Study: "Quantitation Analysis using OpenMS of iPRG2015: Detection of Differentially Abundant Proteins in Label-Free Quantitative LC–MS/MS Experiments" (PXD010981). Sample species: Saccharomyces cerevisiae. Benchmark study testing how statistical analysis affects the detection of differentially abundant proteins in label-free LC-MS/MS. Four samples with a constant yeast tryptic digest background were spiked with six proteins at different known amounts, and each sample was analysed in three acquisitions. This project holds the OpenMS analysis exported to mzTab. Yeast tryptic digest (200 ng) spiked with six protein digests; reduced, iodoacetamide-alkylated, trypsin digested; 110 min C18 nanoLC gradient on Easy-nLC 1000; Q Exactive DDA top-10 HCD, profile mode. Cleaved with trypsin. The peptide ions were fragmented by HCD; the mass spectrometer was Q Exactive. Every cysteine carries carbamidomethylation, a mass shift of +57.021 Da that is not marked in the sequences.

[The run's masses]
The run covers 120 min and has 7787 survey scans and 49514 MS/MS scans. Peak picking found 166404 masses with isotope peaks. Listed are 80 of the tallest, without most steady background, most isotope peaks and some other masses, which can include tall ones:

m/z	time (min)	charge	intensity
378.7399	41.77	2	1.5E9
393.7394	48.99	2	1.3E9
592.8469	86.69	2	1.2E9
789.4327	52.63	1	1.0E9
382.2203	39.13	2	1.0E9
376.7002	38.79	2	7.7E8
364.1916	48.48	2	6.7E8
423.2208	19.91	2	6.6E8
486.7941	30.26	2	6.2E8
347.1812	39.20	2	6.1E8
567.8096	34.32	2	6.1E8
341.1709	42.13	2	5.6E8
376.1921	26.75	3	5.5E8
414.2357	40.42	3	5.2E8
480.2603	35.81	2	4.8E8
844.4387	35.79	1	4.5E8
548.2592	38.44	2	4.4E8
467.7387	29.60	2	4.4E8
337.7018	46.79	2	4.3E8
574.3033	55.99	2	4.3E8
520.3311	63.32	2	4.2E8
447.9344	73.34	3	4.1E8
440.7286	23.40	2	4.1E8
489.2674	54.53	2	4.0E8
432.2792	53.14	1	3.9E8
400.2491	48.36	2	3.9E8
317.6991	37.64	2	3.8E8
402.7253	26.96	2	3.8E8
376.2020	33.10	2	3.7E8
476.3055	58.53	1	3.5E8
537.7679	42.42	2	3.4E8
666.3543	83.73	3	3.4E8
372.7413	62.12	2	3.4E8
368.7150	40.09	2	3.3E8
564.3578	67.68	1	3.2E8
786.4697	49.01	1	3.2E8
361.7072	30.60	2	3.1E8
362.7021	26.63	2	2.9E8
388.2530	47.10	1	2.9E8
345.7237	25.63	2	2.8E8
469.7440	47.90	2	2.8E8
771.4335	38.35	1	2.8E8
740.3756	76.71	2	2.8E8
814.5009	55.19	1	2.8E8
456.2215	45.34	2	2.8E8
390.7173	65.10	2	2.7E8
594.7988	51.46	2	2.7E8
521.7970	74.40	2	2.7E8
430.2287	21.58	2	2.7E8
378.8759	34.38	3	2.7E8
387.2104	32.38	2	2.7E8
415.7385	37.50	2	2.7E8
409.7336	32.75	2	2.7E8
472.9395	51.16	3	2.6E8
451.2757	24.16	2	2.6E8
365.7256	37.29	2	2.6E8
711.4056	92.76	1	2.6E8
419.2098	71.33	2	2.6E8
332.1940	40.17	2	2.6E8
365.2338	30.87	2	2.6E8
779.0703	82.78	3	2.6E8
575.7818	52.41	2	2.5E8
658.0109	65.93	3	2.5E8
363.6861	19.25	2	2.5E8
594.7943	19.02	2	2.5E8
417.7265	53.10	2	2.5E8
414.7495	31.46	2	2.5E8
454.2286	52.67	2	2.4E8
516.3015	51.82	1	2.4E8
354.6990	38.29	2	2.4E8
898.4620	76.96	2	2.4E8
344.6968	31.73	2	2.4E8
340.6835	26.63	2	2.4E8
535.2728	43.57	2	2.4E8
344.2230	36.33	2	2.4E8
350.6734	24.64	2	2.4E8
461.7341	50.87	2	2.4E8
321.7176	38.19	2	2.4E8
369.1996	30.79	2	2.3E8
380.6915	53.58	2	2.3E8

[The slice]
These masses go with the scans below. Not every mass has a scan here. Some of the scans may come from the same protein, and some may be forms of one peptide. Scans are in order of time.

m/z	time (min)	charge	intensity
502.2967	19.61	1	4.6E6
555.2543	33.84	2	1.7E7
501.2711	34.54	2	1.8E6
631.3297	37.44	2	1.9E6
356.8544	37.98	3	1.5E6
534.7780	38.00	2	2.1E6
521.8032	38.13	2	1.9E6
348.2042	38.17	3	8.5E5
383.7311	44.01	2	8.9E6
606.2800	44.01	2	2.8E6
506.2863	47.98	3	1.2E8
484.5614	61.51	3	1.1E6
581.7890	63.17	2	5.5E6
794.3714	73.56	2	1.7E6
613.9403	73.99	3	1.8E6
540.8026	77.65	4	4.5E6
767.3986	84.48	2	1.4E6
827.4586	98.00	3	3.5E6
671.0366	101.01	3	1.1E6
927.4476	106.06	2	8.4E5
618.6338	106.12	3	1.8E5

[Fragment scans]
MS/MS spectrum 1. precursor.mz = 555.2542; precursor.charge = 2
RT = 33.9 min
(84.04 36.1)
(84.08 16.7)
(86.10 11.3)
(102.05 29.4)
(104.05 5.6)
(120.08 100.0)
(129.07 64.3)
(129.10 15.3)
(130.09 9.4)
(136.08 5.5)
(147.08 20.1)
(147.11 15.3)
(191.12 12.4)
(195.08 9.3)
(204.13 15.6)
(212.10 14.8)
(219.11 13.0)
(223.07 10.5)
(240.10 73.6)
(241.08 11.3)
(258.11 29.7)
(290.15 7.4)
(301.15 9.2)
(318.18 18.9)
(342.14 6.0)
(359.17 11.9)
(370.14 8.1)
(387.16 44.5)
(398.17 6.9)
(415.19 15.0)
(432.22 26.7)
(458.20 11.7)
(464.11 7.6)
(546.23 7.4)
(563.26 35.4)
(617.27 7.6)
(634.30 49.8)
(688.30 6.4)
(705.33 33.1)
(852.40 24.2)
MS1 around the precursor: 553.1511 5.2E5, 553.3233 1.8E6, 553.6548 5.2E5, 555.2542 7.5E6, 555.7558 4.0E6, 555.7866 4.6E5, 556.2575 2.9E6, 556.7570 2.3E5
Suggested sequence: EQFAAMNNGK 99%
From: Tryptophan synthase (TRP5, P00931)
Identified fragments: E-H2O immonium at 84.04; K-NH3 immonium at 84.08; a1 at 102.05; M immonium at 104.05; F immonium at 120.08; y1-H2O at 129.10; y1-NH3 at 130.09; y1 at 147.11; int FA-CO at 191.12; y2 at 204.13; int FA at 219.11; b2-H2O at 240.10; b2-NH3 at 241.08; b2 at 258.11; int FAA at 290.15; y3-NH3 at 301.15; y3 at 318.18; b3-H2O at 387.16; y4-NH3 at 415.19; y4 at 432.22; b4-H2O at 458.20; y5-NH3 at 546.23; y5 at 563.26; y6-NH3 at 617.27; y6 at 634.30; y7-NH3 at 688.30; y7 at 705.33; y8 at 852.40

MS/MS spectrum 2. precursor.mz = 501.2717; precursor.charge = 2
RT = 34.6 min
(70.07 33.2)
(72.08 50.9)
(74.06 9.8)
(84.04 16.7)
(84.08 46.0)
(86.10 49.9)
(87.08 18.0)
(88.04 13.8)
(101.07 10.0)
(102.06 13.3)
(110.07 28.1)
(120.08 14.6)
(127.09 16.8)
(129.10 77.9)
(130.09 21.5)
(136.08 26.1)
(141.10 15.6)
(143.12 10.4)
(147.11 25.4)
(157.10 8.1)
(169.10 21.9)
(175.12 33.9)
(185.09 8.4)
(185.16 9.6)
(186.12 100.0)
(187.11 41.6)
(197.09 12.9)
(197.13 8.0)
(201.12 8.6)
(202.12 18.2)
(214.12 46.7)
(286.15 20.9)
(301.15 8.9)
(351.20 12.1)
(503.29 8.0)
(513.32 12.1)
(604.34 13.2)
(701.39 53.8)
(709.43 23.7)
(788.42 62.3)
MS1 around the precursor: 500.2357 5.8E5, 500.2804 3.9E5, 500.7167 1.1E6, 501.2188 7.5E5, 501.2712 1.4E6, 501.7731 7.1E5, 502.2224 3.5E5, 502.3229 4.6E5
Suggested sequence: NVSPTTNLR 99%
From: Transcription initiation factor TFIID subunit 4 (TAF4, P50105)
Identified fragments: P immonium at 70.07; V immonium at 72.08; T immonium at 74.06; L/I immonium at 86.10; int SP-CO at 157.10; int VS-H2O at 169.10; y1 at 175.12; int SP at 185.09; a2 at 186.12; int VS at 187.11; b2-NH3 at 197.09; b2 at 214.12; b3 at 301.15; y6++ at 351.20; y4 at 503.29; y5 at 604.34; y6 at 701.39; y7 at 788.42

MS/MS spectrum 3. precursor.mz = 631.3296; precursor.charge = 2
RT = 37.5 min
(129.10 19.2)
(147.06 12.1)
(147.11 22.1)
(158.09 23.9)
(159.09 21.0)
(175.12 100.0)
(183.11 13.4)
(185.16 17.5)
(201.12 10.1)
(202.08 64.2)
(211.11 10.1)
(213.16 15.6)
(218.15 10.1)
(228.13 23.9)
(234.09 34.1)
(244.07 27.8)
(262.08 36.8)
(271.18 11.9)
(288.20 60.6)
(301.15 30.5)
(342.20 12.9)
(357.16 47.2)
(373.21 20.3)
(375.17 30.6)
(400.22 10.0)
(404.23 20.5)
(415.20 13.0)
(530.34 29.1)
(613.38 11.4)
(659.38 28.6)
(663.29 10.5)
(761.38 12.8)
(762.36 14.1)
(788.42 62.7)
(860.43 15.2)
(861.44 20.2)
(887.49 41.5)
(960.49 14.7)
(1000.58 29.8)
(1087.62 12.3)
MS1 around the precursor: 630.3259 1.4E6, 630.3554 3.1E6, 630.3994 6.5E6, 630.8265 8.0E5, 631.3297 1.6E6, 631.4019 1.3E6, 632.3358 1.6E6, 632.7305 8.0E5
Suggested sequence: [Carbamyl]-MSLVEEGAVKR 70%
From: Glycogen phosphorylase, muscle form (PYGM, P00489, Oryctolagus cuniculus), a common contaminant, if the peptide is right
Identified fragments: a1 at 147.06; y1-NH3 at 158.09; y1 at 175.12; int SL-H2O at 183.11; int LV-CO at 185.16; int SL at 201.12; int LV at 213.16; int GAV at 228.13; a2 at 234.09; b2-H2O at 244.07; b2 at 262.08; int LVE at 342.20; b3-H2O at 357.16; b3 at 375.17; y5 at 530.34; y6 at 659.38; y7 at 788.42; y8 at 887.49; y9 at 1000.58; y10 at 1087.62

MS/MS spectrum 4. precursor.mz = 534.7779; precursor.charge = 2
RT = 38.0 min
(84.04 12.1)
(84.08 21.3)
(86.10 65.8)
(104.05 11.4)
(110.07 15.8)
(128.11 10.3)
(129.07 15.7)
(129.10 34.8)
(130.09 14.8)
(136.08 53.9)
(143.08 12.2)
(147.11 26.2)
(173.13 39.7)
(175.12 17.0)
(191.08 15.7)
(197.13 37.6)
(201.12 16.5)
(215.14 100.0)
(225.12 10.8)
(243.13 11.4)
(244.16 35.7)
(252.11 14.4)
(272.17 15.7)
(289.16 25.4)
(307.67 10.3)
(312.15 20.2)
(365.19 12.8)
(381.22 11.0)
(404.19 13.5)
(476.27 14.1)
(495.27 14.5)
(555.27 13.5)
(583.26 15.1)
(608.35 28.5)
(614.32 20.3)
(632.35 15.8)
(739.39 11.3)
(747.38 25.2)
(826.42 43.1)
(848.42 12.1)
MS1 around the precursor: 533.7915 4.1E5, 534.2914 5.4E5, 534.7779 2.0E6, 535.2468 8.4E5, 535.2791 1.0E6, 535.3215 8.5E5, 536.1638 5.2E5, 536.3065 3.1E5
Suggested sequence: EISMLNHPK 99%
From: Sorting nexin-3 (SNX3, Q08826)
Identified fragments: E-H2O immonium at 84.04; K-NH3 immonium at 84.08; L/I immonium at 86.10; M immonium at 104.05; H immonium at 110.07; y1-H2O at 129.10; y1-NH3 at 130.09; y1 at 147.11; int IS-CO at 173.13; int IS at 201.12; a2 at 215.14; b2-H2O at 225.12; b2 at 243.13; y2 at 244.16; int NH at 252.11; b3-H2O at 312.15; int LNH at 365.19; y3 at 381.22; y4 at 495.27; y5 at 608.35; y6 at 739.39; y7 at 826.42

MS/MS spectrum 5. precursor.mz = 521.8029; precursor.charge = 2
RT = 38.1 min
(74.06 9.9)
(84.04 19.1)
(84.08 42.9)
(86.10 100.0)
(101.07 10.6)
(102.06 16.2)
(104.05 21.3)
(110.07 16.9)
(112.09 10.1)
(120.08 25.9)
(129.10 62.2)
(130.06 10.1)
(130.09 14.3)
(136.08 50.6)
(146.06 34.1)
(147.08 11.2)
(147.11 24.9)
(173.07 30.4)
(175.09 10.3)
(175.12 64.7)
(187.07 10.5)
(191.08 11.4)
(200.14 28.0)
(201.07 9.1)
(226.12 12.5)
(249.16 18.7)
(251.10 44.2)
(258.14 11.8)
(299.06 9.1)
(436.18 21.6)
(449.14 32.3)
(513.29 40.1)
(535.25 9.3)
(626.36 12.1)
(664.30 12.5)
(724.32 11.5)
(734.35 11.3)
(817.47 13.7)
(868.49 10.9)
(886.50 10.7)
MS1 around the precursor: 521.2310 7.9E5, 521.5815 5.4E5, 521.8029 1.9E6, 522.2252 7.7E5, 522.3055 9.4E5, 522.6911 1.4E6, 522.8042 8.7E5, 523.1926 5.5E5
Suggested sequence: REAGIVLER 90%
From: T-complex protein 1 subunit alpha (TCP1, P12612)
Identified fragments: E-H2O immonium at 84.04; L/I immonium at 86.10; E immonium at 102.06; R-NH3 immonium at 112.09; y1 at 175.12; precursor-NH3++ at 513.29; b6 at 626.36; b8 at 868.49; y8 at 886.50

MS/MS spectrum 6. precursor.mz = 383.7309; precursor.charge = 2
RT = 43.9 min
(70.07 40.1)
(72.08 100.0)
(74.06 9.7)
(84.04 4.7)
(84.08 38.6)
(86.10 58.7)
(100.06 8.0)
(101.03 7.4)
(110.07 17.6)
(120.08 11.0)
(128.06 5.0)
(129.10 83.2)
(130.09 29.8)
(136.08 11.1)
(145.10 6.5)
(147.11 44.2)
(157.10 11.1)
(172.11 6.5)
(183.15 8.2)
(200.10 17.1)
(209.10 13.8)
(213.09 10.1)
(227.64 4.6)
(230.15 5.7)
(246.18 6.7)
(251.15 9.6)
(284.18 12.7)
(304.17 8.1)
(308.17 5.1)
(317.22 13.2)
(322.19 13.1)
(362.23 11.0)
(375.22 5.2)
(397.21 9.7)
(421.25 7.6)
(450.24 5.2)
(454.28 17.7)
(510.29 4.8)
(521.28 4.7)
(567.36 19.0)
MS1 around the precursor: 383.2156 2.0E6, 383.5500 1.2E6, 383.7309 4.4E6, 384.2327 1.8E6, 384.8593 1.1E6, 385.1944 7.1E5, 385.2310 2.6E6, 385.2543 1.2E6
Suggested sequence: [Carbamyl]-GVLHAVK 85%
From: Enolase 1 (ENO1, P00924)
Identified fragments: V immonium at 72.08; K-NH3 immonium at 84.08; L/I immonium at 86.10; b1 at 101.03; H immonium at 110.07; y1-H2O at 129.10; y1-NH3 at 130.09; y1 at 147.11; a2 at 172.11; b2 at 200.10; int HA at 209.10; y4++ at 227.64; y2 at 246.18; int LH at 251.15; y5++ at 284.18; int HAV at 308.17; y3 at 317.22; int LHA at 322.19; precursor-NH3++ at 375.22; int VLHA at 421.25; b4 at 450.24; y4 at 454.28; b5 at 521.28; y5 at 567.36

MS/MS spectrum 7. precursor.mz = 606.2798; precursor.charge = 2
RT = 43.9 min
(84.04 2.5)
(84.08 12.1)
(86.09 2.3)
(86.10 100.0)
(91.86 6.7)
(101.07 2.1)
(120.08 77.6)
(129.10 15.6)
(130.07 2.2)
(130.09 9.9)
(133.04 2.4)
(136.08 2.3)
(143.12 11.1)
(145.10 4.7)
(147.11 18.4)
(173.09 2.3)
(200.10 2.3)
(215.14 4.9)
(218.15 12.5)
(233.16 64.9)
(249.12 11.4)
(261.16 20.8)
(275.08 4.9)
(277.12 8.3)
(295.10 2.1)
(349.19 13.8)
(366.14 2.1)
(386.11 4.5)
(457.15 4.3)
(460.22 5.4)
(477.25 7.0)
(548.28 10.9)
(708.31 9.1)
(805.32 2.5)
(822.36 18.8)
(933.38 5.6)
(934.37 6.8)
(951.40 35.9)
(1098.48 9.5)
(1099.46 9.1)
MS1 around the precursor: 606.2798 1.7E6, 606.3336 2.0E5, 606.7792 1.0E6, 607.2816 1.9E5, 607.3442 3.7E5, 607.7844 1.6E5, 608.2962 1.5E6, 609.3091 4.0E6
Suggested sequence: IFENCAQMAK 99%
From: C-22 sterol desaturase ERG5 (ERG5, P54781)
Identified fragments: E-H2O immonium at 84.04; K-NH3 immonium at 84.08; L/I immonium at 86.10; Q immonium at 101.07; F immonium at 120.08; y1-H2O at 129.10; y1-NH3 at 130.09; C(cam) immonium at 133.04; y1 at 147.11; int AQ at 200.10; y2 at 218.15; a2 at 233.16; int FE-CO at 249.12; b2 at 261.16; int NC at 275.08; int FE at 277.12; y3 at 349.19; y4-NH3 at 460.22; y4 at 477.25; y5 at 548.28; y6 at 708.31; y7 at 822.36; y8-H2O at 933.38; y8-NH3 at 934.37; y8 at 951.40; y9 at 1098.48

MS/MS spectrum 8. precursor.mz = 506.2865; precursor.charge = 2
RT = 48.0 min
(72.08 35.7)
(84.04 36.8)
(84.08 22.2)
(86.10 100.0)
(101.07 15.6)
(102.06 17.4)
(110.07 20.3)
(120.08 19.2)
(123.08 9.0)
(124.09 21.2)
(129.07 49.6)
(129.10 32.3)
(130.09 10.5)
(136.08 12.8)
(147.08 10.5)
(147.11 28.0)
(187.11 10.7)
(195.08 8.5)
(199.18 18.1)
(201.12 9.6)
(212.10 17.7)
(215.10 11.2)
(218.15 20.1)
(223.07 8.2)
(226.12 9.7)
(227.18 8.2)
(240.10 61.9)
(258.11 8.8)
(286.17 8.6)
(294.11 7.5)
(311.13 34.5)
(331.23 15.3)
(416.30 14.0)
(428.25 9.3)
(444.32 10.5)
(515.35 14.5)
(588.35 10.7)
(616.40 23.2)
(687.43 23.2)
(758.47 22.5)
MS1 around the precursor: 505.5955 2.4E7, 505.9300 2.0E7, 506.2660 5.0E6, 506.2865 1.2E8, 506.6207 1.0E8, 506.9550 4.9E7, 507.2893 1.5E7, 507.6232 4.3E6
Suggested sequence: no confident match

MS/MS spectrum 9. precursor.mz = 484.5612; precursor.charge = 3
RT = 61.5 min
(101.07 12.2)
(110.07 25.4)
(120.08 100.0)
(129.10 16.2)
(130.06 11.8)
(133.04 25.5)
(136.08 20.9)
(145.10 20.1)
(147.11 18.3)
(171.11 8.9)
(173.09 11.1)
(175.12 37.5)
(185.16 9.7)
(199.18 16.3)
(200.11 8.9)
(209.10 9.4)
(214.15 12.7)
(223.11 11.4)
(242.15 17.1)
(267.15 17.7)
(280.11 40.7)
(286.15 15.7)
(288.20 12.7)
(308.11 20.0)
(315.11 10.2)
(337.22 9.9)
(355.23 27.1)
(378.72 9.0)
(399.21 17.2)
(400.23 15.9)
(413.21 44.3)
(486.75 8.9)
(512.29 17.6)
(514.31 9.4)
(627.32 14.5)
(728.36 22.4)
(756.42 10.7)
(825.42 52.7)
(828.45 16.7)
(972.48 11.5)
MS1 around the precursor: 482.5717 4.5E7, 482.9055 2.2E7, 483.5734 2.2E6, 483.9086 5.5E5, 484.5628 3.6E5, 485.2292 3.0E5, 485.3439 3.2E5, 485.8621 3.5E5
Suggested sequence: ATCFFPTDIHSR 99%
From: Putative carboxymethylenebutenolidase (YDL086W, Q07505)
Identified fragments: H immonium at 110.07; F immonium at 120.08; C(cam) immonium at 133.04; a2 at 145.10; b2 at 173.09; y1 at 175.12; y3++ at 200.11; int CF-CO at 280.11; int CF at 308.11; b3-H2O at 315.11; y3 at 399.21; y7++ at 413.21; y8++ at 486.75; y4 at 512.29; y5 at 627.32; y6 at 728.36; y7 at 825.42; y8 at 972.48

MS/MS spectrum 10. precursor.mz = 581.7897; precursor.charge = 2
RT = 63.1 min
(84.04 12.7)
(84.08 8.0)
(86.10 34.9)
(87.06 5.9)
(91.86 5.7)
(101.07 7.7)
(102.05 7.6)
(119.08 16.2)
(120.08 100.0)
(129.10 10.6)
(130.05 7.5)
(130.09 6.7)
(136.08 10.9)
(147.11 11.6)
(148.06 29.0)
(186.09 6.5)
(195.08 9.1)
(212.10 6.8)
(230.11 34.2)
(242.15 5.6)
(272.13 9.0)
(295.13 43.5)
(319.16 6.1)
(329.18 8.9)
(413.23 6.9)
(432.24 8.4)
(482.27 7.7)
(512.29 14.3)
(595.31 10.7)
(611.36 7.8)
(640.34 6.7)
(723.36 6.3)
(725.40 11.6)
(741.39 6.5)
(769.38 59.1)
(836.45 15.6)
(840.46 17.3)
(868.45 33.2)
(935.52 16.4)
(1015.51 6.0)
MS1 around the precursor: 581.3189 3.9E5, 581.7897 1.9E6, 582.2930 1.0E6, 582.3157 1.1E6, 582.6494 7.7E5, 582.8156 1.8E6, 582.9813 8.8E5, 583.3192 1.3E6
Suggested sequence: RDPITGEVFE 99%
From: C-22 sterol desaturase ERG5 (ERG5, P54781)
Identified fragments: E-H2O immonium at 84.04; L/I immonium at 86.10; E immonium at 102.05; F immonium at 120.08; y1-H2O at 130.05; y1 at 148.06; b2 at 272.13; y2 at 295.13; b4 at 482.27; b6 at 640.34; a7 at 741.39; b7 at 769.38; a8 at 840.46; b8 at 868.45; b9 at 1015.51

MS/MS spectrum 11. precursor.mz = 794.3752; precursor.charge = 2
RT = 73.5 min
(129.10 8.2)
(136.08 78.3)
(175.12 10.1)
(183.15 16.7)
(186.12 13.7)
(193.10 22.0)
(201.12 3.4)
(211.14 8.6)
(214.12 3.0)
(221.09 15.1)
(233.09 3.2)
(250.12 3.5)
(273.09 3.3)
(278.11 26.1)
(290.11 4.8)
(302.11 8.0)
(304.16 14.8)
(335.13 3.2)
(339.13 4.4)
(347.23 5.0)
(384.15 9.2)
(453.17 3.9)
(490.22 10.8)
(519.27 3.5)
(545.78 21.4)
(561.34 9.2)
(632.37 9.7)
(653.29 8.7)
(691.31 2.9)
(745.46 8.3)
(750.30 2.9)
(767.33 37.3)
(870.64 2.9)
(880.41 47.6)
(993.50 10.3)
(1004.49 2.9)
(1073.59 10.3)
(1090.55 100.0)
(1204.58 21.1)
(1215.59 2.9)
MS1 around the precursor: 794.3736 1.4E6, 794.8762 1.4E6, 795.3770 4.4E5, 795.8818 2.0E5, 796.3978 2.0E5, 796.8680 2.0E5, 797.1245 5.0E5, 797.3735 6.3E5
Suggested sequence: GYYNPILNYGEER 99%
From: Tryptophan synthase (TRP5, P00931)
Identified fragments: Y immonium at 136.08; y1 at 175.12; int PI-CO at 183.15; a2 at 193.10; int PI at 211.14; b2 at 221.09; int YN-CO at 250.12; int YN at 278.11; y2 at 304.16; int NYG at 335.13; b3 at 384.15; y4 at 490.22; y9++ at 545.78; y5 at 653.29; b6-NH3 at 691.31; y6-NH3 at 750.30; y6 at 767.33; y7 at 880.41; y8 at 993.50; y9 at 1090.55

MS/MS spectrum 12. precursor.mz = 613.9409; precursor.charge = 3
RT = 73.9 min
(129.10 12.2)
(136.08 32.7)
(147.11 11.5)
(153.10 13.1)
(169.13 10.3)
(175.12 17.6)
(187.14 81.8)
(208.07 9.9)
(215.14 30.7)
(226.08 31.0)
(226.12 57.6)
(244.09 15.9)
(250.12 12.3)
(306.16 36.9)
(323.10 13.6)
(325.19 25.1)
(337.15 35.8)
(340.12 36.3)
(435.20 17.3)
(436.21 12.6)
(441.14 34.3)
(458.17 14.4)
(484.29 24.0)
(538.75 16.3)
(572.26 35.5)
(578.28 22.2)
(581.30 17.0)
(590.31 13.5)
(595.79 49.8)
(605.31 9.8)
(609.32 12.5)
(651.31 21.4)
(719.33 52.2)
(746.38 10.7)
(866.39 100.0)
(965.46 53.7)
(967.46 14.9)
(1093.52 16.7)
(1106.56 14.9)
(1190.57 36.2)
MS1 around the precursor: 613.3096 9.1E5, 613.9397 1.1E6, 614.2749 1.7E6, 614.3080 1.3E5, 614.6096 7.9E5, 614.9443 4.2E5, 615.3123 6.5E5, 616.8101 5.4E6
Suggested sequence: ENNYEPQVFFHEMR 99%
From: C-22 sterol desaturase ERG5 (ERG5, P54781)
Identified fragments: Y immonium at 136.08; y1 at 175.12; b2-H2O at 226.08; int PQ at 226.12; b2 at 244.09; y2 at 306.16; int PQV at 325.19; b3-H2O at 340.12; y3 at 435.20; y8-NH3++ at 538.75; y4 at 572.26; y9++ at 595.79; y10-H2O++ at 651.31; y5 at 719.33; y6 at 866.39; y7 at 965.46; y8 at 1093.52; y9 at 1190.57

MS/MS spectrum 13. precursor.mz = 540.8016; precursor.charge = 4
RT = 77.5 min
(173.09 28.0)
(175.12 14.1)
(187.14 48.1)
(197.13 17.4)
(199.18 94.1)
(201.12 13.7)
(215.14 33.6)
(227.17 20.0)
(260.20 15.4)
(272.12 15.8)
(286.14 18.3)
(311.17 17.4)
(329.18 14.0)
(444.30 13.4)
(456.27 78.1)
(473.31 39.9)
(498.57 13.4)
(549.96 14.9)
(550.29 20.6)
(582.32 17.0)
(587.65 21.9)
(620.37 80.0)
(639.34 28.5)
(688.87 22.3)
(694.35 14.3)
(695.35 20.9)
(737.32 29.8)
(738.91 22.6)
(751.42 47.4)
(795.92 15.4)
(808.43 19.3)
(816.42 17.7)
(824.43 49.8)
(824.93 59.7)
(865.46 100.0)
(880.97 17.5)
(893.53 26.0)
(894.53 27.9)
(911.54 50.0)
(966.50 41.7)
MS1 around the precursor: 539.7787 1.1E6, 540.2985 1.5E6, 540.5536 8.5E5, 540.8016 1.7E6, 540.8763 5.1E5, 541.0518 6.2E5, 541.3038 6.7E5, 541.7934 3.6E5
Suggested sequence: LITAIGDVVNHDPVVGDRLR picked at isotope +1 99%
From: Glycogen phosphorylase, muscle form (PYGM, P00489, Oryctolagus cuniculus), a common contaminant
Identified fragments: int TA at 173.09; y1 at 175.12; int IT-CO at 187.14; int PV at 197.13; a2 at 199.18; int IT at 215.14; b2 at 227.17; int GDV at 272.12; int IGD at 286.14; y3 at 444.30; y8++ at 456.27; y15+++ at 549.96; y15+++ isotope at 550.29; y10++ at 582.32; y16+++ at 587.65; y11++ at 639.34; y12++ at 688.87; y14++ at 795.92; y15++ at 824.43; y15++ isotope at 824.93; y16++ at 880.97; y8-H2O at 893.53; y8-NH3 at 894.53; y8 at 911.54

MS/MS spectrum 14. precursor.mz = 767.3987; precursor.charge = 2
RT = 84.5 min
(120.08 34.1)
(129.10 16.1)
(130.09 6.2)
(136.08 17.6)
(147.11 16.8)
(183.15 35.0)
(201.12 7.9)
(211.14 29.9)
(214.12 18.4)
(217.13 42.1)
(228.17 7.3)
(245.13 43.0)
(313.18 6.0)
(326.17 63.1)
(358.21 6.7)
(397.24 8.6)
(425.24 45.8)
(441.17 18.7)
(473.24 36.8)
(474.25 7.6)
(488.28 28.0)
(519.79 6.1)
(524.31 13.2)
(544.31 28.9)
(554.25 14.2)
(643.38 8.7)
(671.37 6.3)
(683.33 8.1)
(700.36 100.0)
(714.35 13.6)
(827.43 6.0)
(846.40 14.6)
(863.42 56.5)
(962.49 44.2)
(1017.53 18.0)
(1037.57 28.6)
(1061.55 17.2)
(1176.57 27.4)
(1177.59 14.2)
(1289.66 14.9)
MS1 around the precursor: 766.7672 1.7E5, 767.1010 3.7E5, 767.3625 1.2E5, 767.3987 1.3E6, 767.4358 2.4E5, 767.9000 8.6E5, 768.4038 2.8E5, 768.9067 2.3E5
Suggested sequence: FPLDVVYPDNNLK 99%
From: Ubiquitin carboxyl-terminal hydrolase 14 (UBP14, P38237)
Identified fragments: F immonium at 120.08; y1-H2O at 129.10; y1-NH3 at 130.09; Y immonium at 136.08; y1 at 147.11; int PL-CO at 183.15; int PL at 211.14; a2 at 217.13; b2 at 245.13; int PLD at 326.17; b3 at 358.21; int PLDV at 425.24; int PDNN at 441.17; b4 at 473.24; y4 at 488.28; int PLDVV at 524.31; int PDNNL at 554.25; a6 at 643.38; b6 at 671.37; y6-NH3 at 683.33; y6 at 700.36; y7-NH3 at 846.40; y7 at 863.42; y8 at 962.49; y9 at 1061.55; y11 at 1289.66

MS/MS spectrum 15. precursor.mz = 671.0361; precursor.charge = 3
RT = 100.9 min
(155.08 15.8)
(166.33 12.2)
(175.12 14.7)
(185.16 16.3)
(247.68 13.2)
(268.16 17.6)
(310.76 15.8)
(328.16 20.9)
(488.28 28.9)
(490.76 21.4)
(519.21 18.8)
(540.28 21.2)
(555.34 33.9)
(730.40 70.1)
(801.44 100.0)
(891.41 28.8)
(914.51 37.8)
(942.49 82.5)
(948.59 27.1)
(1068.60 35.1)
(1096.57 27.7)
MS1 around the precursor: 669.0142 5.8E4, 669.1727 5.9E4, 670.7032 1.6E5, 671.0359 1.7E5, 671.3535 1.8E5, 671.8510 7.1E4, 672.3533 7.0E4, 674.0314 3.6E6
Suggested sequence: RWLVLCNPGLAEIIAER picked at isotope +1 90%
From: Glycogen phosphorylase, muscle form (PYGM, P00489, Oryctolagus cuniculus), a common contaminant
Identified fragments: int PG at 155.08; y1 at 175.12; int PGL at 268.16; y4 at 488.28; b9-NH3++ at 540.28; b4 at 555.34; y6 at 730.40; y7 at 801.44; y8 at 914.51; b7 at 942.49; y10 at 1068.60; b9 at 1096.57

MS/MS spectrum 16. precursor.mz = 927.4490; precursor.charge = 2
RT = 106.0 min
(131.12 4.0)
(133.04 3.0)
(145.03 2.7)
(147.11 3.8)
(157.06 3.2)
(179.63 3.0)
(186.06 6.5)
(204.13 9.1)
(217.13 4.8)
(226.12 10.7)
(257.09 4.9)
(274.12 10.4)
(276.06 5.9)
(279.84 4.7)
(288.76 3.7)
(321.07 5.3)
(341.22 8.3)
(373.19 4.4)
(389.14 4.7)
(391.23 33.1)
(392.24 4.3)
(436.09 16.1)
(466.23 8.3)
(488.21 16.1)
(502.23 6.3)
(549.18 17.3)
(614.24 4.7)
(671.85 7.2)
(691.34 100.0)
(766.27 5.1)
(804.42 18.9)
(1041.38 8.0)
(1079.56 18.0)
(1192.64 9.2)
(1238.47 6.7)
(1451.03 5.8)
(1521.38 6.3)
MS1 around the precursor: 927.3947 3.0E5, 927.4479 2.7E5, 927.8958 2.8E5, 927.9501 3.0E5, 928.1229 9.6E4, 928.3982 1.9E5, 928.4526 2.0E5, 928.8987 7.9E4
Suggested sequence: LCCDLLFQLPQFDGK 99%
From: Putative carboxymethylenebutenolidase (YDL086W, Q07505)
Identified fragments: C(cam) immonium at 133.04; y1 at 147.11; y2 at 204.13; int PQ at 226.12; b2 at 274.12; int CD at 276.06; int CC at 321.07; int PQF at 373.19; int CCD at 436.09; y4 at 466.23; int PQFD at 488.21; b4 at 549.18; y6 at 691.34; y7 at 804.42; y9 at 1079.56; y10 at 1192.64

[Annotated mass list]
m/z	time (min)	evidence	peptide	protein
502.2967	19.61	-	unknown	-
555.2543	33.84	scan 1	EQFAAMNNGK	TRP5
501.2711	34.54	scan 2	NVSPTTNLR	TAF4
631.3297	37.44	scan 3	[Carbamyl]-MSLVEEGAVKR (uncertain)	PYGM of Oryctolagus cuniculus, a contaminant, if the peptide is right
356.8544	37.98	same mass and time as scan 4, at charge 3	EISMLNHPK	SNX3
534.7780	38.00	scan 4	EISMLNHPK	SNX3
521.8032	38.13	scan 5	REAGIVLER	TCP1
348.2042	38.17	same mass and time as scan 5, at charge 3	REAGIVLER	TCP1
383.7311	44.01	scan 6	[Carbamyl]-GVLHAVK	ENO1
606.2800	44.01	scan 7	IFENCAQMAK	ERG5
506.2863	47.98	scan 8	unknown	-
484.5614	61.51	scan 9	ATCFFPTDIHSR	YDL086W
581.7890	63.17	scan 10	RDPITGEVFE	ERG5
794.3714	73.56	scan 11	GYYNPILNYGEER	TRP5
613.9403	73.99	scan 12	ENNYEPQVFFHEMR	ERG5
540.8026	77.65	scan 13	LITAIGDVVNHDPVVGDRLR picked at isotope +1	PYGM of Oryctolagus cuniculus, a contaminant
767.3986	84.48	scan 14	FPLDVVYPDNNLK	UBP14
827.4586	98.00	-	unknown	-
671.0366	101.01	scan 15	RWLVLCNPGLAEIIAER picked at isotope +1	PYGM of Oryctolagus cuniculus, a contaminant
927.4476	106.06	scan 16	LCCDLLFQLPQFDGK	YDL086W
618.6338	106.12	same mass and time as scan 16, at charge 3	LCCDLLFQLPQFDGK	YDL086W

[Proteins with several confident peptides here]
- Scans 1 and 11: 2 peptides of Tryptophan synthase (TRP5, P00931). These scans cover residues 102-114 and 511-520 of its 707 residues.
- Scans 7, 10 and 12: 3 peptides of C-22 sterol desaturase ERG5 (ERG5, P54781). These scans cover residues 199-212, 274-283 and 529-538 of its 538 residues.
- Scans 9 and 16: 2 peptides of Putative carboxymethylenebutenolidase (YDL086W, Q07505). These scans cover residues 108-122 and 148-159 of its 273 residues.
- Scans 13 and 15: 2 peptides of Glycogen phosphorylase, muscle form (PYGM, P00489, Oryctolagus cuniculus), a common contaminant. These scans cover residues 491-507 and 623-642 of its 843 residues. Scan 3 may belong here too.